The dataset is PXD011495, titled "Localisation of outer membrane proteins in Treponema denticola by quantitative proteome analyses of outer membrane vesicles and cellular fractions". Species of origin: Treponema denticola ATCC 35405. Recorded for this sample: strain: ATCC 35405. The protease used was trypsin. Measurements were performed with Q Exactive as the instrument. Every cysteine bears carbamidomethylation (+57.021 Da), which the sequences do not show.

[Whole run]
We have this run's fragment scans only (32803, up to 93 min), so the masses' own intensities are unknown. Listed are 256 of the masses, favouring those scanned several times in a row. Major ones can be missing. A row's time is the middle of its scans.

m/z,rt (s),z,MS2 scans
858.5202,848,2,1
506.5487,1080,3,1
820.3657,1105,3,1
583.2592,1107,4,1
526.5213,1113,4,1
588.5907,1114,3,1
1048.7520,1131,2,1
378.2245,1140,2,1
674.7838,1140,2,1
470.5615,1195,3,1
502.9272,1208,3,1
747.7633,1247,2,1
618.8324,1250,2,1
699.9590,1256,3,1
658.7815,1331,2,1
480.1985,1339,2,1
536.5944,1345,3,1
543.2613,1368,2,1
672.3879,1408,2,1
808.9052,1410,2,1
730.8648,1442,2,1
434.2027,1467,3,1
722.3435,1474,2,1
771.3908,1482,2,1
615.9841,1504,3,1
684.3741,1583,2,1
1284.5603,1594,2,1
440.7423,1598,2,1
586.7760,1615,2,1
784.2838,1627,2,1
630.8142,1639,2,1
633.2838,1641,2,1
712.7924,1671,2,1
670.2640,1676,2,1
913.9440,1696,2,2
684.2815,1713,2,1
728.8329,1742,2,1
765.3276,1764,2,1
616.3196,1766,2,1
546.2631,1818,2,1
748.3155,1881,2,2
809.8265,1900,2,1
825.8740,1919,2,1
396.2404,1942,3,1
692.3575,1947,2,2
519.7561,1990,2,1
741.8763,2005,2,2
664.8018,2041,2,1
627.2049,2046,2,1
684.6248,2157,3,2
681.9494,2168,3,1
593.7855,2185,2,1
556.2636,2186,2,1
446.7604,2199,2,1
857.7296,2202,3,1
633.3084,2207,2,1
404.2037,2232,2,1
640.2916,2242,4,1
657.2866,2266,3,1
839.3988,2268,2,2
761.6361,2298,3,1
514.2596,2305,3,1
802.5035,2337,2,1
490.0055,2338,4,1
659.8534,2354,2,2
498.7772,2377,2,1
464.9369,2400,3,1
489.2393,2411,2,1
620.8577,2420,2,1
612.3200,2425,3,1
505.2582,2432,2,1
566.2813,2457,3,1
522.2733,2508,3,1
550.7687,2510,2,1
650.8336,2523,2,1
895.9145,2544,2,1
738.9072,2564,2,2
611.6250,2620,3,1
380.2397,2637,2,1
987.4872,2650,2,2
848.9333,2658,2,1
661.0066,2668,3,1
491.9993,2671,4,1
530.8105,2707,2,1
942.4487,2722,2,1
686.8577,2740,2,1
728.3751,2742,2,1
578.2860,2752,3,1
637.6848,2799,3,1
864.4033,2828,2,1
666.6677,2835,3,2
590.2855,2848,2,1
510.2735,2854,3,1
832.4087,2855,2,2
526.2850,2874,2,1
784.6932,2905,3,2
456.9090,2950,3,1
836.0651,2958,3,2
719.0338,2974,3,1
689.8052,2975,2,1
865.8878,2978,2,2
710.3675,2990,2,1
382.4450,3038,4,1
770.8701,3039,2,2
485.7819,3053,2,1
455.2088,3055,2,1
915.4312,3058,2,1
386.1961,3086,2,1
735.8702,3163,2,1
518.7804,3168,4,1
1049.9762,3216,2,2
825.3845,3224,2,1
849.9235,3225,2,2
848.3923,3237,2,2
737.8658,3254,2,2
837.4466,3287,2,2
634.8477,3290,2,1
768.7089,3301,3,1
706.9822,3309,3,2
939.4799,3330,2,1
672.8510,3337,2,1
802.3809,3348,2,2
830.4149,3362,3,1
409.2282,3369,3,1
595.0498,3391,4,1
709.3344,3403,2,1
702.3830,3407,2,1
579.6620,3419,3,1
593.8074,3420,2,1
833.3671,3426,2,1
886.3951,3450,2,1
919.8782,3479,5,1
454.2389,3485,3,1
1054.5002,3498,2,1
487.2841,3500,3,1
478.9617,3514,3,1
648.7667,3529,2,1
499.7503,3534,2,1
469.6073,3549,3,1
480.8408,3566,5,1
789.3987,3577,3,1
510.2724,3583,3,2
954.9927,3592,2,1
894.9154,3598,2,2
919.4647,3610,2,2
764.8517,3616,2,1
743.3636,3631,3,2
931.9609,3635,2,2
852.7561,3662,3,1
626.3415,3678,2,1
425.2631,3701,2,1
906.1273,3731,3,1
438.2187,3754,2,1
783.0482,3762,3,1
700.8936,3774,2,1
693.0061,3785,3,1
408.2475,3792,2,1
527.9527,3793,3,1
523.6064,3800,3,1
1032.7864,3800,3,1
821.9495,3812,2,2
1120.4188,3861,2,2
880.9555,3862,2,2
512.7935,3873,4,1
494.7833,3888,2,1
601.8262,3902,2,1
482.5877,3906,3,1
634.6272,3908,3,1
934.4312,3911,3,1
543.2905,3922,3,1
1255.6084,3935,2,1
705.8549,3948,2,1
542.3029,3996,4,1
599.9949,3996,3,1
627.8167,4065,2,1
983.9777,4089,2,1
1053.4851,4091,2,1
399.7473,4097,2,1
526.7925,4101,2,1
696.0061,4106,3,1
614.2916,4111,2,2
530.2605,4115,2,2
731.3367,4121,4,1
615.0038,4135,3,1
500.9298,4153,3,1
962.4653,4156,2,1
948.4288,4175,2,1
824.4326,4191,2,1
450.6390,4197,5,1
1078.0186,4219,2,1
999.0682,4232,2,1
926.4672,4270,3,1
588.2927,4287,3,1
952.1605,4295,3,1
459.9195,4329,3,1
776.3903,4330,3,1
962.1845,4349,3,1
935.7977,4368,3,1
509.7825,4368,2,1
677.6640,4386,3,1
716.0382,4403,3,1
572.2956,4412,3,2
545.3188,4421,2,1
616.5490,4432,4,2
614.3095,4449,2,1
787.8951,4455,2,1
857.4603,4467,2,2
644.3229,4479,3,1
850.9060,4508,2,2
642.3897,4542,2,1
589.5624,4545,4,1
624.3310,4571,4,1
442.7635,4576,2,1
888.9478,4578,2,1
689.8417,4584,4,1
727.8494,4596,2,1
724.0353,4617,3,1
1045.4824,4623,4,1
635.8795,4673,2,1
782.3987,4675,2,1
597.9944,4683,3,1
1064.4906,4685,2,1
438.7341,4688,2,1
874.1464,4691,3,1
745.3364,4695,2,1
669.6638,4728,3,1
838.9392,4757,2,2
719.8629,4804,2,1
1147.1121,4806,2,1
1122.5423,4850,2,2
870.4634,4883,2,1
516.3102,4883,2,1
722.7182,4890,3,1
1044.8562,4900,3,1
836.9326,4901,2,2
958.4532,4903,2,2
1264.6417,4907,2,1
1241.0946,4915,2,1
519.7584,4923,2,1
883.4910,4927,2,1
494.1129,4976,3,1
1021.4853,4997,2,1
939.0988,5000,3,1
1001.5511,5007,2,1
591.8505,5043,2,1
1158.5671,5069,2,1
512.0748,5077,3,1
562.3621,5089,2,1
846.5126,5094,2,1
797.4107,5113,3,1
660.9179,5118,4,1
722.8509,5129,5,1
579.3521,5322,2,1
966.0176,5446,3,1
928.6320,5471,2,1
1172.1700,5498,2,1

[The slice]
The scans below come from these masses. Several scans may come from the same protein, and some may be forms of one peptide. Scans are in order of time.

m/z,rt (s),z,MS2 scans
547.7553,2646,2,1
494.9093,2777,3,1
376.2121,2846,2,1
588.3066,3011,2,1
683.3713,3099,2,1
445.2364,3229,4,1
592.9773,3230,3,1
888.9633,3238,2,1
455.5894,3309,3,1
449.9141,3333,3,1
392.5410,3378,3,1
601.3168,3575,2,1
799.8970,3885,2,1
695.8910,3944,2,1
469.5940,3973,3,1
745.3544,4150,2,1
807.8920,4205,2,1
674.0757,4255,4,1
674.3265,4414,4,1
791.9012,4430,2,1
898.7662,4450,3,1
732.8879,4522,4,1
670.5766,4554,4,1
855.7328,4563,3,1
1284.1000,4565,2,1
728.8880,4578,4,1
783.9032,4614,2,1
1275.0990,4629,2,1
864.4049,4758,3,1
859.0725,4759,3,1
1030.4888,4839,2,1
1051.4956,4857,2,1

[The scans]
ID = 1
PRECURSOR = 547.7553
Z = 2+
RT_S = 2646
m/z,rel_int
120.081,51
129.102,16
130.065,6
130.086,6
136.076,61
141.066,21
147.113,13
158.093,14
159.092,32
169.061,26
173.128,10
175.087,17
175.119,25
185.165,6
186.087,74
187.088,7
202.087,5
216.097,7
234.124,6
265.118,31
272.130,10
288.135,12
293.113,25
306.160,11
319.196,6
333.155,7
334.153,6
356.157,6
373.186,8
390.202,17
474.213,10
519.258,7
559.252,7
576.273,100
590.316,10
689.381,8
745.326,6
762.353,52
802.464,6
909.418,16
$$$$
Annotated peaks: 576.273 (y5), 186.087 (b2), 762.353 (y6), 120.081 (imm F), 159.092 (imm W), 169.061 (b2-NH3), 175.119 (y1), 909.418 (y7), 158.093 (a2), 306.160 (int(FW-CO)), 373.186 (y3-NH3), 333.155 (b3), 559.252 (y5-NH3), 216.097 (int(TN)), 745.326 (y6-NH3), 334.153 (int(FW))
Candidate sequences: {"ANFWGETNR": "secure"}

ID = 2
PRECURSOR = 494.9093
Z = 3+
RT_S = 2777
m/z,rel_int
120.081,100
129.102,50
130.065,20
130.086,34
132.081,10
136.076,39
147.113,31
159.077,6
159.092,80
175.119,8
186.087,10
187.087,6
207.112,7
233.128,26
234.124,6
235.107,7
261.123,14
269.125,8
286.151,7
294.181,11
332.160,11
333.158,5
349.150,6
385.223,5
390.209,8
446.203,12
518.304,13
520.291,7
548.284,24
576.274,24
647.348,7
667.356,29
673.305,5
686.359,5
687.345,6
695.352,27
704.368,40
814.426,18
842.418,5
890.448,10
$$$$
Annotated peaks: 120.081 (imm F), 159.092 (imm W), 129.102 (y1-H2O), 704.368 (y6), 136.076 (imm Y), 130.086 (y1-NH3), 147.113 (y1), 233.128 (a2), 261.123 (b2), 518.304 (y4), 446.203 (b4), 332.160 (b3), 186.087 (int(AN)), 890.448 (y7), 207.112 (int(YA-CO)), 235.107 (int(YA)), 647.348 (y5), 349.150 (int(YAN)), 687.345 (y6-NH3), 333.158 (int(ANF)), 686.359 (y6-H2O)
Candidate sequences: {"PYANFWGETNRK": "secure"}

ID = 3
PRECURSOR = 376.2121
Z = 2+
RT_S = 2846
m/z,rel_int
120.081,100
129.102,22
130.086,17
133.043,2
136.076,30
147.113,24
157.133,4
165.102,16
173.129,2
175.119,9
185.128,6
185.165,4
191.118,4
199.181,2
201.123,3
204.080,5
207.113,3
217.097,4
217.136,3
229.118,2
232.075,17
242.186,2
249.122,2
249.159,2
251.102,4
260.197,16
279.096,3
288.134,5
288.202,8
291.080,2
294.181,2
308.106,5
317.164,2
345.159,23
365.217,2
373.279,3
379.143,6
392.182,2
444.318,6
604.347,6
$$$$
Annotated peaks: no ion series assigned
Candidate sequences: no reliable match

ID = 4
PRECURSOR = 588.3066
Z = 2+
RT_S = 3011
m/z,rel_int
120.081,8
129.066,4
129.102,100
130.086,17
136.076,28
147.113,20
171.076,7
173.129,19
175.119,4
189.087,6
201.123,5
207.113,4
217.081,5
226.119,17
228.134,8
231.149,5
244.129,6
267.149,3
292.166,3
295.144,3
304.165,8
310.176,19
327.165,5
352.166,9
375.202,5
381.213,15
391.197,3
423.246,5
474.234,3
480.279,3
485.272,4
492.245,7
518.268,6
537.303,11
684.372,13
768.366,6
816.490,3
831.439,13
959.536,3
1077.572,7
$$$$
Annotated peaks: 129.102 (y1-H2O), 136.076 (imm Y), 147.113 (y1), 310.176 (y2), 130.086 (y1-NH3), 381.213 (y3), 831.439 (y7), 684.372 (y6), 537.303 (y5), 352.166 (int(FFG)), 304.165 (int(FGV)), 228.134 (int(GVA)), 120.081 (imm F), 492.245 (b4), 189.087 (a2), 244.129 (int(DK)), 375.202 (int(FGVA)), 327.165 (b3-H2O), 217.081 (b2), 391.197 (int(DKF)), 292.166 (y2-H2O), 474.234 (b4-H2O), 295.144 (int(FF)), 267.149 (int(FF-CO)), 480.279 (y4), 959.536 (y8)
Candidate sequences: {"TDKFFGVAYK": "secure"}

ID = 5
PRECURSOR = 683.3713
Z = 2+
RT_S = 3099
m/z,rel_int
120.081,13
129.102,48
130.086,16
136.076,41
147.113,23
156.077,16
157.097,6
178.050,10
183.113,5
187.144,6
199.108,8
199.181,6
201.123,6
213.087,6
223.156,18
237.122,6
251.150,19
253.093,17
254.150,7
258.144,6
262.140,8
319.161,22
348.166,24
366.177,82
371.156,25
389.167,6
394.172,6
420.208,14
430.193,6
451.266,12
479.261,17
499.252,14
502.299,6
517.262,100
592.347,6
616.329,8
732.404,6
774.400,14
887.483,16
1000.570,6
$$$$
Annotated peaks: 517.262 (y5), 366.177 (b3), 129.102 (y1-H2O), 371.156 (int(PTGD)), 348.166 (b3-H2O), 147.113 (y1), 319.161 (y3), 251.150 (int(HL)), 223.156 (int(HL-CO)), 253.093 (int(N(+0.98)H)), 479.261 (b4), 887.483 (y9), 130.086 (y1-NH3), 499.252 (y5-H2O), 774.400 (y8), 420.208 (y4), 451.266 (a4), 616.329 (y6), 199.108 (int(PT)), 262.140 (y2), 258.144 (int(SAV)), 592.347 (b5), 732.404 (b7-H2O), 1000.570 (y10), 201.123 (a2)
Candidate sequences: {"LN(+0.98)HLLSAVPTGDK": "secure"}

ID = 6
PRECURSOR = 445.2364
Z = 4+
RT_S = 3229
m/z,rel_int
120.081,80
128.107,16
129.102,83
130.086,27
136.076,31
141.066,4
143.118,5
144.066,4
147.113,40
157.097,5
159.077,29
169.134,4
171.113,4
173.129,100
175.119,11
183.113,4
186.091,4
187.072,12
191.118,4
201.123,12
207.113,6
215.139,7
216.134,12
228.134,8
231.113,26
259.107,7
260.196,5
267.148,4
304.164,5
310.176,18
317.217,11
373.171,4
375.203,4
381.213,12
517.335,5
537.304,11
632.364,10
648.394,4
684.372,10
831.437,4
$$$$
Annotated peaks: 173.129 (a2), 129.102 (y1-H2O), 120.081 (imm F), 147.113 (y1), 136.076 (imm Y), 159.077 (int(AS)), 130.086 (y1-NH3), 310.176 (y2), 381.213 (y3), 201.123 (b2), 216.134 (int(SK)), 187.072 (int(DA)), 537.304 (y5), 684.372 (y6), 228.134 (int(GVA)), 304.164 (int(FGV)), 143.118 (int(VA-CO)), 157.097 (int(GV)), 831.437 (y7), 141.066 (int(AS-H2O)), 171.113 (int(VA)), 183.113 (b2-H2O), 375.203 (int(FGVA))
Candidate sequences: {"SIDASKTDKFFGVAYK selected as M+1": "probable"}

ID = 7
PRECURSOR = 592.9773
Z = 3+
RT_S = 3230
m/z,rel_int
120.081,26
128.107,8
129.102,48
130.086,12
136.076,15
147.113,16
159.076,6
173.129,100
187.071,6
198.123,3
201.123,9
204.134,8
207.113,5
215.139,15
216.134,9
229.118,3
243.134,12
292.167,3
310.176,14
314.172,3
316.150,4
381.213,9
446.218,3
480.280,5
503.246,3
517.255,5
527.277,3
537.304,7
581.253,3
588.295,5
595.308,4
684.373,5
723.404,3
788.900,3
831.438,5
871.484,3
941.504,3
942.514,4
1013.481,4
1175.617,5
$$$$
Compared with scan 4, the neutral mass is about 601.31 Da heavier. Recurring here: that scan's y1, y2, y3, y4, y5, y6 and y7.
Annotated peaks: 173.129 (a2), 129.102 (y1-H2O), 120.081 (imm F), 147.113 (y1), 136.076 (imm Y), 310.176 (y2), 130.086 (y1-NH3), 381.213 (y3), 216.134 (int(SK)), 201.123 (b2), 537.304 (y5), 159.076 (int(AS)), 187.071 (int(DA)), 684.373 (y6), 831.438 (y7), 1175.617 (y10), 480.280 (y4), 316.150 (b3), 942.514 (y8-NH3), 788.900 (y14^2+), 229.118 (int(ID)), 198.123 (int(SK-H2O)), 292.167 (y2-H2O)
Candidate sequences: {"SIDASKTDKFFGVAYK": "secure"}
Apparently also in the isolation window: LEAFKDYLGK, 2+, precursor 592.32. Ions: 204.134 (y2), 243.134 (b2), 314.172 (b3), 595.308 (y5), 723.404 (y6), 941.504 (y8)

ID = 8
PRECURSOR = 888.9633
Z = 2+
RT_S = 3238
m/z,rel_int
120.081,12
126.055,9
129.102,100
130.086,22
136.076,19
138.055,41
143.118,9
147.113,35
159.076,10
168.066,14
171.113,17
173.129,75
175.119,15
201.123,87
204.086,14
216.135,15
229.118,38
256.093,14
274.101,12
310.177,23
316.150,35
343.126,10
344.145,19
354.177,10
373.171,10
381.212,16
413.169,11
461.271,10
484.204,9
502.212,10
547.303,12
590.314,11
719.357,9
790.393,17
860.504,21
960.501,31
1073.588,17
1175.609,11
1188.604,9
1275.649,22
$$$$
Same neutral mass as scan 7, in a different charge state and at about the same time. Shared peaks include that scan's b2, b3, y1, y2, y3 and y10.
Annotated peaks: 129.102 (y1-H2O), 201.123 (b2), 173.129 (a2), 316.150 (b3), 147.113 (y1), 310.177 (y2), 130.086 (y1-NH3), 136.076 (imm Y), 381.212 (y3), 256.093 (int(DAS-H2O)), 274.101 (int(DAS)), 120.081 (imm F), 1175.609 (y10)
Candidate sequences: {"SIDASKTDKFFGVAYK": "probable"}

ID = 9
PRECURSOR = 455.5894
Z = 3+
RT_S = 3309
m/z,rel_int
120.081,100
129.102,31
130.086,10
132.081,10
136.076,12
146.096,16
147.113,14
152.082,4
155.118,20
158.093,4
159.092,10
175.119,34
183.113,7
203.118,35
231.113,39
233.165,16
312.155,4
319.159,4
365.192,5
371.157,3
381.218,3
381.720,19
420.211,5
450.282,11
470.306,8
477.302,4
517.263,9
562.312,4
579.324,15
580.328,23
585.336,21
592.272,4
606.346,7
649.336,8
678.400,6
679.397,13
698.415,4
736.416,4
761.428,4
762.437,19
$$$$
Compared with scan 5, this peptide measures about 0.98 Da lighter. The peaks in common include that scan's y1, y3, y4 and y5. Moved by the same mass: scan 5's b3 to 365.192.
Annotated peaks: 129.102 (y1-H2O), 147.113 (y1), 130.086 (y1-NH3), 517.263 (y5), 678.400 (b6), 420.211 (y4), 365.192 (b3), 319.159 (y3)
Candidate sequences: {"LNHLLSAVPTGDK": "probable"}

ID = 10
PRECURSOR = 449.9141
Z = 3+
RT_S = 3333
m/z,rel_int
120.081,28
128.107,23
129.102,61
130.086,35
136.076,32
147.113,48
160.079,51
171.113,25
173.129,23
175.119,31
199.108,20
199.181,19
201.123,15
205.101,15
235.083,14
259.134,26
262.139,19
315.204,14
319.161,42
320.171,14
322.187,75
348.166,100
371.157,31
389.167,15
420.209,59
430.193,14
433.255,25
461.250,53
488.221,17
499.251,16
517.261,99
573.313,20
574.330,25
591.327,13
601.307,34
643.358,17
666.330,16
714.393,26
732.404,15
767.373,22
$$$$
Compared with scan 9, the neutral mass is about 17.03 Da lighter. Recurring here: that scan's y1, y3, y4 and y5. Shifted by that mass: that scan's b3 to 348.166.
Annotated peaks: 348.166 (b3), 517.261 (y5), 129.102 (y1-H2O), 420.209 (y4), 461.250 (b4), 147.113 (y1), 319.161 (y3), 130.086 (y1-NH3), 371.157 (int(PTGD)), 259.134 (y5^2+), 714.393 (b7-H2O), 574.330 (b5), 433.255 (a4), 171.113 (int(AV)), 173.129 (int(LS-CO)), 199.108 (int(PT)), 262.139 (y2), 643.358 (b6-H2O), 499.251 (y5-H2O), 201.123 (int(LS)), 732.404 (b7), 235.083 (int(N(-17.03)H)), 320.171 (a3)
Candidate sequences: {"LN(-17.03)HLLSAVPTGDK": "favoured"}

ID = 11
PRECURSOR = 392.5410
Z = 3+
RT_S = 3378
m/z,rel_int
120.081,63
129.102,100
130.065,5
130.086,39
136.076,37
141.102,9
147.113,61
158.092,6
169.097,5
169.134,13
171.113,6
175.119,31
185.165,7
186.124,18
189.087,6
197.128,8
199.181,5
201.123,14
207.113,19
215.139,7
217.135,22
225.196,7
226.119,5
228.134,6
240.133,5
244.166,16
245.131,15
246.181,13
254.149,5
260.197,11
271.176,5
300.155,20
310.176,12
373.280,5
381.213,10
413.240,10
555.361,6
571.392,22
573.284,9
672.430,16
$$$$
The same neutral mass as scan 4, in a different charge state, but 6 min later. Shared peaks include scan 4's y1, y2 and y3.
Annotated peaks: 129.102 (y1-H2O), 120.081 (imm F), 147.113 (y1), 130.086 (y1-NH3), 136.076 (imm Y), 310.176 (y2), 381.213 (y3), 189.087 (a2), 228.134 (int(GVA))
Candidate sequences: {"TDKFFGVAYK": "probable"}
Apparently also in the isolation window: IGEILLK, 2+, precursor 393.26. Ions: 171.113 (b2), 260.197 (y2), 300.155 (b3), 373.280 (y3), 413.240 (b4), 672.430 (y6)

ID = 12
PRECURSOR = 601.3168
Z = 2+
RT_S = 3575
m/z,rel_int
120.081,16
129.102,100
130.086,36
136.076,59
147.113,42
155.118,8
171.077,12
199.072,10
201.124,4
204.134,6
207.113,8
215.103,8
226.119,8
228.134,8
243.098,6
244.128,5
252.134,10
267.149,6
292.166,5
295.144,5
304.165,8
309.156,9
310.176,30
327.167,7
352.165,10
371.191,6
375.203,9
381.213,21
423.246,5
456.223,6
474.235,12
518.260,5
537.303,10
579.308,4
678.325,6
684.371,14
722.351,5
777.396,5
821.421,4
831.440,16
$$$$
Against scan 11, the neutral mass is about 26.02 Da heavier. Recurring here: that scan's y1, y2 and y3.
Annotated peaks: 129.102 (y1-H2O), 136.076 (imm Y), 147.113 (y1), 130.086 (y1-NH3), 310.176 (y2), 381.213 (y3), 831.440 (y7), 120.081 (imm F), 684.371 (y6), 352.165 (int(FFG)), 537.303 (y5), 375.203 (int(FGVA)), 228.134 (int(GVA)), 304.165 (int(FGV)), 215.103 (a2), 371.191 (b3), 267.149 (int(FF-CO)), 243.098 (b2), 518.260 (b4), 295.144 (int(FF)), 292.166 (y2-H2O), 722.351 (b6), 244.128 (int(DK)), 821.421 (b7)
Candidate sequences: {"(+26.02)-TDKFFGVAYK": "probable"}

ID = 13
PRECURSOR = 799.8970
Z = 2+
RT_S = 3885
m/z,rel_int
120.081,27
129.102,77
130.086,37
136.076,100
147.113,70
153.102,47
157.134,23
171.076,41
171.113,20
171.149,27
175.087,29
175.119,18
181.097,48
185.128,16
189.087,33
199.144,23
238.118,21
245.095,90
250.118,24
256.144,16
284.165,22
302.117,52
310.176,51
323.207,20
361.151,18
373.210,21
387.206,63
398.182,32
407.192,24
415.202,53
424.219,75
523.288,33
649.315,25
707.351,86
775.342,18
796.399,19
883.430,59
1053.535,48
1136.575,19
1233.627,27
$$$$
Annotated peaks: 136.076 (imm Y), 245.095 (int(PM(+15.99))), 129.102 (y1-H2O), 424.219 (y3), 147.113 (y1), 883.430 (y7), 415.202 (int(LPM(+15.99)G)), 302.117 (int(PM(+15.99)G)), 310.176 (y2), 1053.535 (y9), 171.076 (b2-H2O), 130.086 (y1-NH3), 523.288 (y4), 189.087 (b2), 1233.627 (y11-CH4SO), 649.315 (y11^2+), 407.192 (y3-NH3), 171.113 (int(GI)), 1136.575 (y10-CH4SO), 796.399 (y6), 361.151 (int(SAW(+15.99)))
Candidate sequences: {"STLPM(+15.99)GISAW(+15.99)VNYK": "favoured"}

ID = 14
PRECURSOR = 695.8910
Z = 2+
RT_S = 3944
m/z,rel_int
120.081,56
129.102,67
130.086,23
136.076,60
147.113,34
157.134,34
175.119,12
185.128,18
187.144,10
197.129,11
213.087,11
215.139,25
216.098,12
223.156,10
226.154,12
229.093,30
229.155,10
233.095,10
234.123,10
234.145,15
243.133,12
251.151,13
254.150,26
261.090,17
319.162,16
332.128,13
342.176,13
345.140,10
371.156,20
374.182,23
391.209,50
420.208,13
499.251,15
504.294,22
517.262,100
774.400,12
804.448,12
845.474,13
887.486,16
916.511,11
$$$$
Against scan 9, the neutral mass is about 26.02 Da heavier. Recurring here: that scan's y1, y3, y4 and y5. Moved by the same mass: that scan's b3 to 391.209.
Annotated peaks: 517.262 (y5), 129.102 (y1-H2O), 391.209 (b3), 147.113 (y1), 254.150 (b2), 374.182 (b3-NH3), 130.086 (y1-NH3), 504.294 (b4), 371.156 (int(PTGD)), 319.162 (y3), 887.486 (y9), 499.251 (y5-H2O), 251.151 (int(HL)), 420.208 (y4), 774.400 (y8), 226.154 (a2), 197.129 (int(VP)), 223.156 (int(HL-CO))
Candidate sequences: {"(+26.02)-LNHLLSAVPTGDK": "probable"}

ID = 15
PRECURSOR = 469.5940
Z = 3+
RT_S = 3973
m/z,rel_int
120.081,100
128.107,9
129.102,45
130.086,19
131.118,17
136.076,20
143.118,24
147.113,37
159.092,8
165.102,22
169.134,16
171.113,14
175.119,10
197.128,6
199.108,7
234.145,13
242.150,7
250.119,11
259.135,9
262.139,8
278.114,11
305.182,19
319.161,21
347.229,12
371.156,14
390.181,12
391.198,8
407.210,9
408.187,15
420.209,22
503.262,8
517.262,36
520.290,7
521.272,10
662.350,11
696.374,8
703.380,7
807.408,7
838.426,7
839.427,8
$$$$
Against scan 9, this peptide measures about 42.01 Da heavier. The peaks in common include that scan's y1, y3, y4 and y5.
Annotated peaks: 129.102 (y1-H2O), 147.113 (y1), 517.262 (y5), 420.209 (y4), 319.161 (y3), 130.086 (y1-NH3), 371.156 (int(PTGD)), 390.181 (b3-NH3), 259.135 (y5^2+), 128.107 (a1), 262.139 (y2), 503.262 (b4-NH3), 520.290 (b4), 703.380 (b6-NH3), 242.150 (a2)
Candidate sequences: {"(+42.01)-LNHLLSAVPTGDK": "probable"}

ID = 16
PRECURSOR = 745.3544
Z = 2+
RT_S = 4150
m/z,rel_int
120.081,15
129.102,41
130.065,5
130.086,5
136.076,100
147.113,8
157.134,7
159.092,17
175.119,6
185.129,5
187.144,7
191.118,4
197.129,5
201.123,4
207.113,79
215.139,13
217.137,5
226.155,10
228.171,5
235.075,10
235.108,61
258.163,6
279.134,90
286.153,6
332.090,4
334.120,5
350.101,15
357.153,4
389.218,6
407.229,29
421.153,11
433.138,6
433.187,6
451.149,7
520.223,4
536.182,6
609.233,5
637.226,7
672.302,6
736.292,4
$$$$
Annotated peaks: 136.076 (imm Y), 279.134 (y2), 207.113 (a2), 235.108 (b2), 407.229 (y3), 159.092 (imm W), 350.101 (int(DSM(+15.99))), 215.139 (int(LT)), 421.153 (int(SM(+15.99)W)), 235.075 (int(SM(+15.99))), 226.155 (int(KP)), 451.149 (int(TDSM(+15.99))), 187.144 (int(LT-CO)), 157.134 (int(AL-CO)), 536.182 (int(DSM(+15.99)W)), 389.218 (y3-H2O), 286.153 (int(WV)), 228.171 (int(VK)), 197.129 (int(LT-H2O)), 185.129 (int(AL)), 334.120 (int(M(+15.99)W)), 332.090 (int(DSM(+15.99)-H2O)), 520.223 (int(SM(+15.99)WV))
Candidate sequences: {"YALTDSM(+15.99)WVKPY": "outside chance"}

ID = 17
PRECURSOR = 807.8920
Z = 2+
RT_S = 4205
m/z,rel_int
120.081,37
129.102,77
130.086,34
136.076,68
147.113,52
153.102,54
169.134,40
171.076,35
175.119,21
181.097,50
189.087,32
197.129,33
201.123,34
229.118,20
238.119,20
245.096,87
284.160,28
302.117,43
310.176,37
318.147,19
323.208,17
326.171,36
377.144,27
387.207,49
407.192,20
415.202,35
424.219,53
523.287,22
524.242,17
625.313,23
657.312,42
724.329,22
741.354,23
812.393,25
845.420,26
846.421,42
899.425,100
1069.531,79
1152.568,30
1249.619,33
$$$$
Annotated peaks: 899.425 (y7), 245.096 (int(PM(+15.99))), 1069.531 (y9), 129.102 (y1-H2O), 136.076 (imm Y), 424.219 (y3), 147.113 (y1), 302.117 (int(PM(+15.99)G)), 657.312 (y11^2+), 310.176 (y2), 171.076 (b2-H2O), 415.202 (int(LPM(+15.99)G)), 130.086 (y1-NH3), 201.123 (int(IS)), 1249.619 (y11-CH4SO), 189.087 (b2), 1152.568 (y10-CH4SO), 284.160 (b3-H2O), 377.144 (int(SAW(+31.99))), 812.393 (y6), 625.313 (y11-CH4SO^2+), 741.354 (y5), 724.329 (y5-NH3), 523.287 (y4), 407.192 (y3-NH3), 318.147 (int(W(+31.99)V))
Candidate sequences: {"STLPM(+15.99)GISAW(+31.99)VNYK": "probable"}

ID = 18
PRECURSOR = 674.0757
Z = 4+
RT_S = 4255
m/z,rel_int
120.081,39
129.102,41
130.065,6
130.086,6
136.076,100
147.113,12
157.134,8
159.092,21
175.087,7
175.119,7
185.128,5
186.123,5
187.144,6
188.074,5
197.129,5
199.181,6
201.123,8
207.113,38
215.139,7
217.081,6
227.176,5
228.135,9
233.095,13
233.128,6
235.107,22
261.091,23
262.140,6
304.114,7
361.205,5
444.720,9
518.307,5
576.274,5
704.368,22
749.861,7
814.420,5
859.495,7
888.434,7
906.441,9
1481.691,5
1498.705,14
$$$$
Annotated peaks: 136.076 (imm Y), 129.102 (y1-H2O), 120.081 (imm F), 207.113 (a2), 235.107 (b2), 704.368 (y6), 159.092 (imm W), 1498.705 (y12), 147.113 (y1), 906.441 (y7), 444.720 (y7-H2O^2+), 157.134 (int(AL-CO)), 304.114 (int(TDS)), 888.434 (y7-H2O), 749.861 (y12^2+), 215.139 (int(LT)), 130.086 (y1-NH3), 217.081 (int(TD)), 187.144 (int(LT-CO)), 518.307 (y4), 185.128 (int(AL)), 197.129 (int(LT-H2O)), 1481.691 (y12-NH3)
Candidate sequences: {"YALTDSMWVKPYANFW(+15.99)GETNRK": "uncertain"}

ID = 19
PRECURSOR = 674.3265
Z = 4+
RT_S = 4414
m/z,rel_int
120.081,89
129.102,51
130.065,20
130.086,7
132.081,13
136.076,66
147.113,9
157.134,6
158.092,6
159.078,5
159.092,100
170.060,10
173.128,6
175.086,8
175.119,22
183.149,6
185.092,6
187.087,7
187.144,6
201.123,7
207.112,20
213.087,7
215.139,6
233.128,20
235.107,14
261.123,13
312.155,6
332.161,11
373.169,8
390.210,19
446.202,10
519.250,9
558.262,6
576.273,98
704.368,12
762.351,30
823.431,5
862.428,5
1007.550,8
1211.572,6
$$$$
Annotated peaks: 159.092 (imm W), 120.081 (imm F), 136.076 (imm Y), 129.102 (y1-H2O), 207.112 (a2), 233.128 (int(PY-CO)), 235.107 (b2), 261.123 (int(PY)), 704.368 (y6), 332.161 (int(PYA)), 446.202 (int(PYAN)), 147.113 (y1), 130.086 (y1-NH3), 1211.572 (b10), 215.139 (int(LT)), 187.144 (int(LT-CO))
Candidate sequences: {"YALTDSM(+15.99)WVKPYANFWGETNRK selected as M+1": "uncertain", "YALTDSMW(+15.99)VKPYANFWGETNRK selected as M+1": "outside chance"}
The site of the modification is ambiguous.

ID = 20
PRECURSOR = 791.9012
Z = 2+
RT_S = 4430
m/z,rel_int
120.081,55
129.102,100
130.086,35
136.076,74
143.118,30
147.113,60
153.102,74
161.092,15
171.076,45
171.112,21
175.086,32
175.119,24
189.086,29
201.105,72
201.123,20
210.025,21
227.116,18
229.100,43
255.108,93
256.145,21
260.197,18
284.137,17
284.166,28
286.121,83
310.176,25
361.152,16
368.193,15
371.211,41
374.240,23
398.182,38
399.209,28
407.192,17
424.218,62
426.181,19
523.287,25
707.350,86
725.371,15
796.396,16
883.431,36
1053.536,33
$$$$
Against scan 17, this peptide measures about 31.98 Da lighter. Recurring here: that scan's b2, y1, y2, y3 and y4.
Annotated peaks: 129.102 (y1-H2O), 286.121 (int(PMG)), 136.076 (imm Y), 424.218 (y3), 147.113 (y1), 171.076 (b2-H2O), 883.431 (y7), 130.086 (y1-NH3), 1053.536 (y9), 189.086 (b2), 399.209 (int(LPMG)), 523.287 (y4), 310.176 (y2), 407.192 (y3-NH3), 361.152 (int(SAW(+15.99))), 796.396 (y6), 161.092 (a2)
Candidate sequences: {"STLPMGISAW(+15.99)VNYK": "favoured"}

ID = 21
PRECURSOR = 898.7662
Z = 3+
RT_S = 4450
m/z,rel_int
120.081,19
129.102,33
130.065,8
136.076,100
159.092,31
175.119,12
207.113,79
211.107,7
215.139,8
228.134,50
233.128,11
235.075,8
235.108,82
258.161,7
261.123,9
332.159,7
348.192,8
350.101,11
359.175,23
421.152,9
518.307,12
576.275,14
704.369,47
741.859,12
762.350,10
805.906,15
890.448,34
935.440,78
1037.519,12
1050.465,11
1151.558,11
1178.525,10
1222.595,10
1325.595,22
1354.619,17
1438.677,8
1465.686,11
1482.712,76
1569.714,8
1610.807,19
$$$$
Annotated peaks: 136.076 (imm Y), 235.108 (b2), 207.113 (a2), 1482.712 (y12), 704.369 (y6), 890.448 (y7), 129.102 (y1-H2O), 159.092 (imm W), 120.081 (imm F), 1610.807 (y13), 805.906 (y13^2+), 518.307 (y4), 741.859 (y12^2+), 1037.519 (y8), 1151.558 (y9), 233.128 (int(PY-CO)), 1465.686 (y12-NH3), 350.101 (int(DSM(+15.99))), 1222.595 (y10), 261.123 (int(PY)), 421.152 (int(SM(+15.99)W)), 215.139 (int(LT)), 348.192 (b3), 235.075 (int(SM(+15.99))), 332.159 (int(PYA))
Candidate sequences: {"YALTDSM(+15.99)WVKPYANFWGETNRK selected as M+1": "favoured", "YALTDSMW(+15.99)VKPYANFWGETNRK selected as M+1": "outside chance"}
The site of the modification is ambiguous.

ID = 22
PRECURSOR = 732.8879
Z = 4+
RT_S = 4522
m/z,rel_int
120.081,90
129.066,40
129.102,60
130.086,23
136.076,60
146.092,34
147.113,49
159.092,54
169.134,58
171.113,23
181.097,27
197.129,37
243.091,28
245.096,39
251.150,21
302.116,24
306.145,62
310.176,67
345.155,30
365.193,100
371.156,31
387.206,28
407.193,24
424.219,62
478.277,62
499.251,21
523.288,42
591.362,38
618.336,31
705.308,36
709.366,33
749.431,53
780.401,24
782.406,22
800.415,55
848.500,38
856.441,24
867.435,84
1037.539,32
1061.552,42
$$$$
Compared with scan 17, this peptide measures about 1313.75 Da heavier. Recurring here: that scan's y1, y2, y3 and y4.
Annotated peaks: 365.193 (b3), 867.435 (y7), 310.176 (y2), 478.277 (b4), 424.219 (y3), 129.102 (y1-H2O), 136.076 (imm Y), 169.134 (int(VP-CO)), 159.092 (imm W), 749.431 (b7), 147.113 (y1), 523.288 (y4), 245.096 (int(PM(+15.99))), 848.500 (b8), 591.362 (b5), 197.129 (int(VP)), 709.366 (y5), 1037.539 (y9), 371.156 (int(PTGD)), 345.155 (int(SAW)), 407.193 (y3-NH3), 780.401 (y6), 302.116 (int(PM(+15.99)G)), 171.113 (int(AV)), 130.086 (y1-NH3), 499.251 (int(PTGDK)), 251.150 (int(HL))
Candidate sequences: {"LNHLLSAVPTGDKSTLPM(+15.99)GISAWVNYK": "secure"}

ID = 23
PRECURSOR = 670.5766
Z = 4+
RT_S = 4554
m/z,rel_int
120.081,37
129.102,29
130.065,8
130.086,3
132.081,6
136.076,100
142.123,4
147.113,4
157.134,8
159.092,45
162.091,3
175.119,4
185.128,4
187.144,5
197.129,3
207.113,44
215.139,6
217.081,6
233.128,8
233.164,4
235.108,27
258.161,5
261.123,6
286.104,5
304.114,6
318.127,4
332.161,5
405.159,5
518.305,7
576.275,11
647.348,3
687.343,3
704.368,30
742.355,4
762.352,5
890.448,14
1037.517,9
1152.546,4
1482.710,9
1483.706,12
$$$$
Annotated peaks: 136.076 (imm Y), 159.092 (imm W), 207.113 (a2), 120.081 (imm F), 704.368 (y6), 129.102 (y1-H2O), 235.108 (b2), 890.448 (y7), 1483.706 (y12), 1037.517 (y8), 157.134 (int(AL-CO)), 233.128 (int(PY-CO)), 518.305 (y4), 304.114 (int(TDS)), 215.139 (int(LT)), 261.123 (int(PY)), 217.081 (int(TD)), 187.144 (int(LT-CO)), 332.161 (int(PYA)), 405.159 (int(SMW)), 286.104 (int(TDS-H2O)), 185.128 (int(AL)), 147.113 (y1), 742.355 (y12^2+), 1152.546 (y9), 318.127 (int(MW)), 197.129 (int(LT-H2O)), 130.086 (y1-NH3), 647.348 (y5), 687.343 (y6-NH3)
Candidate sequences: {"YALTDSMWVKPYAN(+0.98)FWGETNRK selected as M+1": "favoured", "YALTDSMWVKPYANFWGETNRK selected as M+2": "outside chance"}
Either deamidation, or the instrument picked a heavier isotope.

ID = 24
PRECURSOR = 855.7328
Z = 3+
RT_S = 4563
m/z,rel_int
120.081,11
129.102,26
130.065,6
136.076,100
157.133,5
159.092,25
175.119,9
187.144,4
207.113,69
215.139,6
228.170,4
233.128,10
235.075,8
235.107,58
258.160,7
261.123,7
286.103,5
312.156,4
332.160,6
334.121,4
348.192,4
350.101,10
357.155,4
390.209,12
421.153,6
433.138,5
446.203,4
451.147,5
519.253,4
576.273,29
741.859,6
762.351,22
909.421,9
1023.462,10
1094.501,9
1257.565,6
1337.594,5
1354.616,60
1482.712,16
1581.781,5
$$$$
Relative to scan 1, this peptide measures about 1470.68 Da heavier. The peaks in common include scan 1's y1, y5, y6 and y7.
Annotated peaks: 136.076 (imm Y), 207.113 (a2), 1354.616 (y11), 235.107 (b2), 576.273 (y5), 159.092 (imm W), 762.351 (y6), 1482.712 (y12), 390.209 (y3), 120.081 (imm F), 233.128 (int(PY-CO)), 350.101 (int(DSM(+15.99))), 1023.462 (y8), 1094.501 (y9), 909.421 (y7), 175.119 (y1), 235.075 (int(SM(+15.99))), 261.123 (int(PY)), 1257.565 (y10), 215.139 (int(LT)), 421.153 (int(SM(+15.99)W)), 332.160 (int(PYA)), 741.859 (y12^2+), 1337.594 (y11-NH3), 1581.781 (y13), 451.147 (int(TDSM(+15.99))), 348.192 (b3), 446.203 (int(PYAN)), 334.121 (int(M(+15.99)W)), 187.144 (int(LT-CO)), 519.253 (y4), 228.170 (int(VK))
Candidate sequences: {"YALTDSM(+15.99)WVKPYANFWGETNR": "secure"}

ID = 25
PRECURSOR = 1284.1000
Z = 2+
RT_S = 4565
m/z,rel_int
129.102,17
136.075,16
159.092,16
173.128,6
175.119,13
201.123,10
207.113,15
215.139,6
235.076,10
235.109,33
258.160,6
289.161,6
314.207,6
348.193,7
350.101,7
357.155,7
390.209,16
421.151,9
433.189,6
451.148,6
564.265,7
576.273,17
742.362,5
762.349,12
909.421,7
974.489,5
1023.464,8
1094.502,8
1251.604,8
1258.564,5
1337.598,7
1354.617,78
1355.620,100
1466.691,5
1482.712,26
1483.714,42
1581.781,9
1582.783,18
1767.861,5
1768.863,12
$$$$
Annotated peaks: 1355.620 (y11 isotope), 1354.617 (y11), 1483.714 (y12 isotope), 235.109 (b2), 1482.712 (y12), 1582.783 (y13 isotope), 576.273 (y5), 390.209 (y3), 136.075 (imm Y), 159.092 (imm W), 207.113 (a2), 175.119 (y1), 1768.863 (y14 isotope), 762.349 (y6), 235.076 (int(SM(+15.99))), 1581.781 (y13), 421.151 (int(SM(+15.99)W)), 1094.502 (y9), 1023.464 (y8), 1337.598 (y11-NH3), 348.193 (b3), 350.101 (int(DSM(+15.99))), 909.421 (y7), 564.265 (b5), 215.139 (int(LT)), 289.161 (y2), 433.189 (int(M(+15.99)WV)), 451.148 (int(TDSM(+15.99))), 1767.861 (y14)
Candidate sequences: {"YALTDSM(+15.99)WVKPYANFWGETNR selected as M+2": "secure"}

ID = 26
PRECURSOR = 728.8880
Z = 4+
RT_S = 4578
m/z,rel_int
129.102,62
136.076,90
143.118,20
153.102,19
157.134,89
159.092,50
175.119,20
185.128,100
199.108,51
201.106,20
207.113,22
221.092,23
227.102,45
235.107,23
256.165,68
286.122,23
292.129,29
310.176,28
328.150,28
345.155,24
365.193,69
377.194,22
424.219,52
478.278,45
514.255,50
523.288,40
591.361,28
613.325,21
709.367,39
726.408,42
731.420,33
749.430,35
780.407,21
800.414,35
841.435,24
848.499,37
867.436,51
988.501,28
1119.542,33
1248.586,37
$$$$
Against scan 22, the neutral mass is about 16.00 Da lighter. The peaks in common include that scan's b7, b8, y2, y3, y4, y5, y6 and y7.
Annotated peaks: 136.076 (imm Y), 365.193 (b3), 129.102 (y1-H2O), 424.219 (y3), 199.108 (int(PT)), 867.436 (y7), 159.092 (imm W), 478.278 (b4), 523.288 (y4), 709.367 (y5), 848.499 (b8), 749.430 (b7), 731.420 (b7-H2O), 591.361 (b5), 310.176 (y2), 345.155 (int(SAW)), 286.122 (int(PMG)), 780.407 (y6)
Candidate sequences: {"LNHLLSAVPTGDKSTLPMGISAWVNYK": "probable"}
Apparently also in the isolation window: ALAAYGVPETAYSNEKEMFDLVHAMR, 4+, precursor 729.10. Ions: 175.119 (y1), 185.128 (b2), 256.165 (b3), 377.194 (y3), 514.255 (y4), 613.325 (y5), 726.408 (y6), 841.435 (y7), 988.501 (y8), 1119.542 (y9), 1248.586 (y10)

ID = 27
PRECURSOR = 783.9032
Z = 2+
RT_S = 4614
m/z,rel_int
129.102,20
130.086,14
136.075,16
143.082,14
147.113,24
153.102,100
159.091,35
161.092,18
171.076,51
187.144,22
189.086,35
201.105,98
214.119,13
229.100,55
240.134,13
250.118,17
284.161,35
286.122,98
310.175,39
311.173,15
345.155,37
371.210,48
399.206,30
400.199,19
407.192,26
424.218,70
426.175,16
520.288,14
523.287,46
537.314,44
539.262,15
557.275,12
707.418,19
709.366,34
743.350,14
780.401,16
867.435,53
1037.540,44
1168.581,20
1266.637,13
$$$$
Compared with scan 26, this peptide measures about 1345.73 Da lighter. Shared peaks include scan 26's y2, y3, y4, y5, y6 and y7.
Annotated peaks: 286.122 (int(PMG)), 201.105 (int(PM-CO)), 424.218 (y3), 229.100 (int(PM)), 867.435 (y7), 171.076 (b2-H2O), 523.287 (y4), 1037.540 (y9), 310.175 (y2), 345.155 (int(SAW)), 284.161 (b3-H2O), 159.091 (imm W), 189.086 (b2), 709.366 (y5), 399.206 (int(LPMG)), 407.192 (y3-NH3), 147.113 (y1), 1168.581 (y10), 129.102 (y1-H2O), 400.199 (int(WVN)), 161.092 (a2), 136.075 (imm Y), 780.401 (y6), 130.086 (y1-NH3), 214.119 (int(VN)), 557.275 (int(PMGISA))
Candidate sequences: {"STLPMGISAWVNYK": "secure"}

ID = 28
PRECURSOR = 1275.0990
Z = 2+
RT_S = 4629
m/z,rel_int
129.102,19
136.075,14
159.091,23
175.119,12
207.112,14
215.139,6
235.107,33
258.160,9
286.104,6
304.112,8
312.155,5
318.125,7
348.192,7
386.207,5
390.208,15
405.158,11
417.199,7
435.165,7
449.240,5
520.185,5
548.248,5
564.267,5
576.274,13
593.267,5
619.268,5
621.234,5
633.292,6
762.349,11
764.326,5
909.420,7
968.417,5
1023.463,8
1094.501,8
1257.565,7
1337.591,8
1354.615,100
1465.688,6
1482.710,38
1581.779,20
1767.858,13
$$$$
Relative to scan 24, this peptide measures about 15.99 Da lighter. Recurring here: scan 24's y6, y7, y8, y9, y10, y11, y12 and y13.
Annotated peaks: 1354.615 (y11), 1482.710 (y12), 235.107 (b2), 159.091 (imm W), 1581.779 (y13), 390.208 (y3), 136.075 (imm Y), 207.112 (a2), 1767.858 (y14), 576.274 (y5), 175.119 (y1), 405.158 (int(SMW)), 762.349 (y6), 1337.591 (y11-NH3), 1094.501 (y9), 304.112 (int(TDS)), 1023.463 (y8), 318.125 (int(MW)), 417.199 (int(LTDS)), 348.192 (b3), 909.420 (y7), 1257.565 (y10), 1465.688 (y12-NH3), 215.139 (int(LT)), 633.292 (b6-H2O), 286.104 (int(TDS-H2O)), 764.326 (b7-H2O), 593.267 (int(PYANF)), 520.185 (int(DSMW)), 449.240 (b4), 564.267 (b5), 968.417 (b8)
Candidate sequences: {"YALTDSMWVKPYANFWGETNR": "secure"}

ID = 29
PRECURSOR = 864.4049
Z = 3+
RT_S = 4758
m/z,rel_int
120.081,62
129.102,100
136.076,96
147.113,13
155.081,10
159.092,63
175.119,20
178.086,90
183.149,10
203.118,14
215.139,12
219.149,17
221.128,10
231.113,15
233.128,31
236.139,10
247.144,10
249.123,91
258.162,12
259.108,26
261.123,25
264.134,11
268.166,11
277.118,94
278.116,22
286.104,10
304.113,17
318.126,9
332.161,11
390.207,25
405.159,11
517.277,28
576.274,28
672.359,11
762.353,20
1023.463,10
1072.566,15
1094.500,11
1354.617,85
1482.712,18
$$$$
Annotated peaks: 136.076 (imm Y), 277.118 (b2), 249.123 (a2), 178.086 (a1), 1354.617 (y11), 159.092 (imm W), 120.081 (imm F), 233.128 (int(PY-CO)), 576.274 (y5), 259.108 (b2-H2O), 261.123 (int(PY)), 762.353 (y6), 175.119 (y1), 1482.712 (y12), 304.113 (int(TDS)), 215.139 (int(LT)), 405.159 (int(SMW)), 1094.500 (y9), 332.161 (int(PYA)), 1023.463 (y8), 286.104 (int(TDS-H2O)), 318.126 (int(MW))
Candidate sequences: {"(+42.01)-YALTDSMWVKPYANFWGETNR": "uncertain"}

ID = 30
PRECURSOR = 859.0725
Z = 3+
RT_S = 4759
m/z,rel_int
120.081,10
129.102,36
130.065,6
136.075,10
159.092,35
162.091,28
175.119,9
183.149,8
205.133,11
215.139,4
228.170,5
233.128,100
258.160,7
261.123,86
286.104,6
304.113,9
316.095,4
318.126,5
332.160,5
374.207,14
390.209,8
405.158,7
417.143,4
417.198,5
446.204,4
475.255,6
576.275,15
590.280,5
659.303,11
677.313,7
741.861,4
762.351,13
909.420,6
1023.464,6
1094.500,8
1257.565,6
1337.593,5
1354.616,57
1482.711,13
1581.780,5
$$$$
Compared with scan 28, the neutral mass is about 26.01 Da heavier. Recurring here: that scan's y6, y7, y8, y9, y10, y11, y12 and y13. Moved by the same mass: scan 28's b2 to 261.123, b3 to 374.207, b4 to 475.255, b5 to 590.280.
Annotated peaks: 233.128 (a2), 261.123 (b2), 1354.616 (y11), 159.092 (imm W), 162.091 (a1), 576.275 (y5), 374.207 (b3), 762.351 (y6), 1482.711 (y12), 659.303 (b6-H2O), 136.075 (imm Y), 120.081 (imm F), 304.113 (int(TDS)), 175.119 (y1), 390.209 (y3), 1094.500 (y9), 677.313 (b6), 405.158 (int(SMW)), 1023.464 (y8), 909.420 (y7), 1257.565 (y10), 286.104 (int(TDS-H2O)), 475.255 (b4), 318.126 (int(MW)), 590.280 (b5), 1581.780 (y13), 332.160 (int(PYA)), 1337.593 (y11-NH3), 228.170 (int(VK)), 417.198 (int(MWV)), 741.861 (y12^2+), 215.139 (int(LT)), 446.204 (y7-H2O^2+)
Candidate sequences: {"(+26.02)-YALTDSMWVKPYANFWGETNR": "probable"}

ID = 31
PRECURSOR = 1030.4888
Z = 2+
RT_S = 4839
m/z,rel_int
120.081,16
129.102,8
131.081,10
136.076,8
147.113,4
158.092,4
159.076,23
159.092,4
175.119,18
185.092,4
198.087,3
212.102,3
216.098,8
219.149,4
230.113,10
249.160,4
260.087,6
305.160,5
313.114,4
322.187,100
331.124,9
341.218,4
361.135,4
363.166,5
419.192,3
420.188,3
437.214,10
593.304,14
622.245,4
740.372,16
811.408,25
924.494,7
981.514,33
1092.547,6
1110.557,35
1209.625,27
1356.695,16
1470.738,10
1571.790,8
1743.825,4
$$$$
Annotated peaks: 322.187 (y2), 1110.557 (y10), 981.514 (y9), 1209.625 (y11), 811.408 (y7), 159.076 (b2), 175.119 (y1), 740.372 (y6), 1356.695 (y12), 120.081 (imm F), 593.304 (y5), 1470.738 (y13), 230.113 (b3), 437.214 (y3), 131.081 (a2), 331.124 (int(DTN)), 216.098 (int(TN)), 1571.790 (y14), 924.494 (y8), 1092.547 (y10-H2O), 260.087 (int(SGD)), 305.160 (y2-NH3), 363.166 (int(TNF)), 158.092 (y1-NH3), 313.114 (int(DTN-H2O)), 1743.825 (y16), 361.135 (int(SGDT)), 420.188 (y3-NH3), 212.102 (b3-H2O), 198.087 (int(TN-H2O)), 419.192 (int(FGVD))
Candidate sequences: {"SAASGDTNFVEGLAFGVDFR": "secure"}

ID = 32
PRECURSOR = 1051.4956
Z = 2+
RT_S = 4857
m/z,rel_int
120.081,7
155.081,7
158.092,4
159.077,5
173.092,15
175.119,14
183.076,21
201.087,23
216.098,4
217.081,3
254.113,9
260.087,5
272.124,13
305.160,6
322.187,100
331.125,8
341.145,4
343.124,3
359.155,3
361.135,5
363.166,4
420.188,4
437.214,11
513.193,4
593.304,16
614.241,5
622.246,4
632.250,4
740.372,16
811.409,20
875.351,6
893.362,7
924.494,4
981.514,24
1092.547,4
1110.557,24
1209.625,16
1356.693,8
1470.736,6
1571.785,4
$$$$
Against scan 31, the neutral mass is about 42.01 Da heavier. Shared peaks include that scan's y7, y8, y9, y10, y11, y12, y13 and y14. Shifted by that mass: scan 31's b2 to 201.087, b3 to 272.124.
Annotated peaks: 322.187 (y2), 981.514 (y9), 1110.557 (y10), 201.087 (b2), 183.076 (b2-H2O), 811.409 (y7), 1209.625 (y11), 593.304 (y5), 740.372 (y6), 173.092 (a2), 175.119 (y1), 272.124 (b3), 437.214 (y3), 254.113 (b3-H2O), 1356.693 (y12), 331.125 (int(DTN)), 893.362 (b9), 120.081 (imm F), 305.160 (y2-NH3), 875.351 (b9-H2O), 1470.736 (y13), 614.241 (b7-H2O), 361.135 (int(SGDT)), 159.077 (int(AS)), 260.087 (int(SGD)), 216.098 (int(TN)), 1571.785 (y14), 632.250 (b7), 158.092 (y1-NH3), 341.145 (b4-H2O), 924.494 (y8), 513.193 (b6-H2O), 363.166 (int(TNF)), 420.188 (y3-NH3), 1092.547 (y10-H2O), 217.081 (int(DT)), 359.155 (b4)
Candidate sequences: {"(+42.01)-SAASGDTNFVEGLAFGVDFR": "favoured"}

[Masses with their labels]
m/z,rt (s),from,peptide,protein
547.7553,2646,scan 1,ANFWGETNR,Major outer sheath protein (F7IWF6)
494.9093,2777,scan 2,PYANFWGETNRK,Major outer sheath protein (F7IWF6)
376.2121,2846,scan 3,no label,-
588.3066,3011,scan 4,TDKFFGVAYK,Major outer sheath protein (F7IWF6)
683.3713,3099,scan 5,LN(+0.98)HLLSAVPTGDK,Major outer sheath protein (F7IWF6)
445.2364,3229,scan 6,SIDASKTDKFFGVAYK selected as M+1,Major outer sheath protein (F7IWF6)
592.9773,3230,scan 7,SIDASKTDKFFGVAYK,Major outer sheath protein (F7IWF6)
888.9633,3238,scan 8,SIDASKTDKFFGVAYK,Major outer sheath protein (F7IWF6)
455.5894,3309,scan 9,LNHLLSAVPTGDK,Major outer sheath protein (F7IWF6)
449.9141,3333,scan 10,LN(-17.03)HLLSAVPTGDK (uncertain),"Major outer sheath protein (F7IWF6), if the peptide is right"
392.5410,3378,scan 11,TDKFFGVAYK,Major outer sheath protein (F7IWF6)
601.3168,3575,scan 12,(+26.02)-TDKFFGVAYK,Major outer sheath protein (F7IWF6)
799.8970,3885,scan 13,STLPM(+15.99)GISAW(+15.99)VNYK (uncertain),"Major outer sheath protein (F7IWF6), if the peptide is right"
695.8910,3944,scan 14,(+26.02)-LNHLLSAVPTGDK,Major outer sheath protein (F7IWF6)
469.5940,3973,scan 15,(+42.01)-LNHLLSAVPTGDK,Major outer sheath protein (F7IWF6)
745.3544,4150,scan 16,YALTDSM(+15.99)WVKPY (only a guess),"Major outer sheath protein (F7IWF6), if the peptide is right"
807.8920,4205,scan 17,STLPM(+15.99)GISAW(+31.99)VNYK,Major outer sheath protein (F7IWF6)
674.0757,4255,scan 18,YALTDSMWVKPYANFW(+15.99)GETNRK (only a guess),"Major outer sheath protein (F7IWF6), if the peptide is right"
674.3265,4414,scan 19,YALTDSM(+15.99)WVKPYANFWGETNRK selected as M+1 (only a guess),"Major outer sheath protein (F7IWF6), if the peptide is right"
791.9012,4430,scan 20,STLPMGISAW(+15.99)VNYK (uncertain),"Major outer sheath protein (F7IWF6), if the peptide is right"
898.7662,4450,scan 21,YALTDSM(+15.99)WVKPYANFWGETNRK selected as M+1 (site uncertain),Major outer sheath protein (F7IWF6)
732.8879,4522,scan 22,LNHLLSAVPTGDKSTLPM(+15.99)GISAWVNYK,Major outer sheath protein (F7IWF6)
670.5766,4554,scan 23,YALTDSMWVKPYAN(+0.98)FWGETNRK selected as M+1 (uncertain),Major outer sheath protein (F7IWF6)
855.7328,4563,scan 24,YALTDSM(+15.99)WVKPYANFWGETNR,Major outer sheath protein (F7IWF6)
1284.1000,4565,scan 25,YALTDSM(+15.99)WVKPYANFWGETNR selected as M+2,Major outer sheath protein (F7IWF6)
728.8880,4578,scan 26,LNHLLSAVPTGDKSTLPMGISAWVNYK,Major outer sheath protein (F7IWF6)
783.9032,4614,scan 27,STLPMGISAWVNYK,Major outer sheath protein (F7IWF6)
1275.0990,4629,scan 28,YALTDSMWVKPYANFWGETNR,Major outer sheath protein (F7IWF6)
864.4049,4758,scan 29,(+42.01)-YALTDSMWVKPYANFWGETNR (only a guess),"Major outer sheath protein (F7IWF6), if the peptide is right"
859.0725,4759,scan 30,(+26.02)-YALTDSMWVKPYANFWGETNR,Major outer sheath protein (F7IWF6)
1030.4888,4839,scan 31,SAASGDTNFVEGLAFGVDFR,Major outer sheath protein (F7IWF6)
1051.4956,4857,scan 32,(+42.01)-SAASGDTNFVEGLAFGVDFR (uncertain),"Major outer sheath protein (F7IWF6), if the peptide is right"

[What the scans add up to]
- Scans 1, 2, 4, 5, 6, 7, 8, 9, 11, 12, 14, 15, 17, 21, 22, 23, 24, 25, 26, 27, 28, 30 and 31: 10 peptides of Major outer sheath protein (TDE_0405, F7IWF6). These scans cover residues 405-489 of its 543 residues. Scans 10, 13, 16, 18, 19, 20, 29 and 32 may belong here too.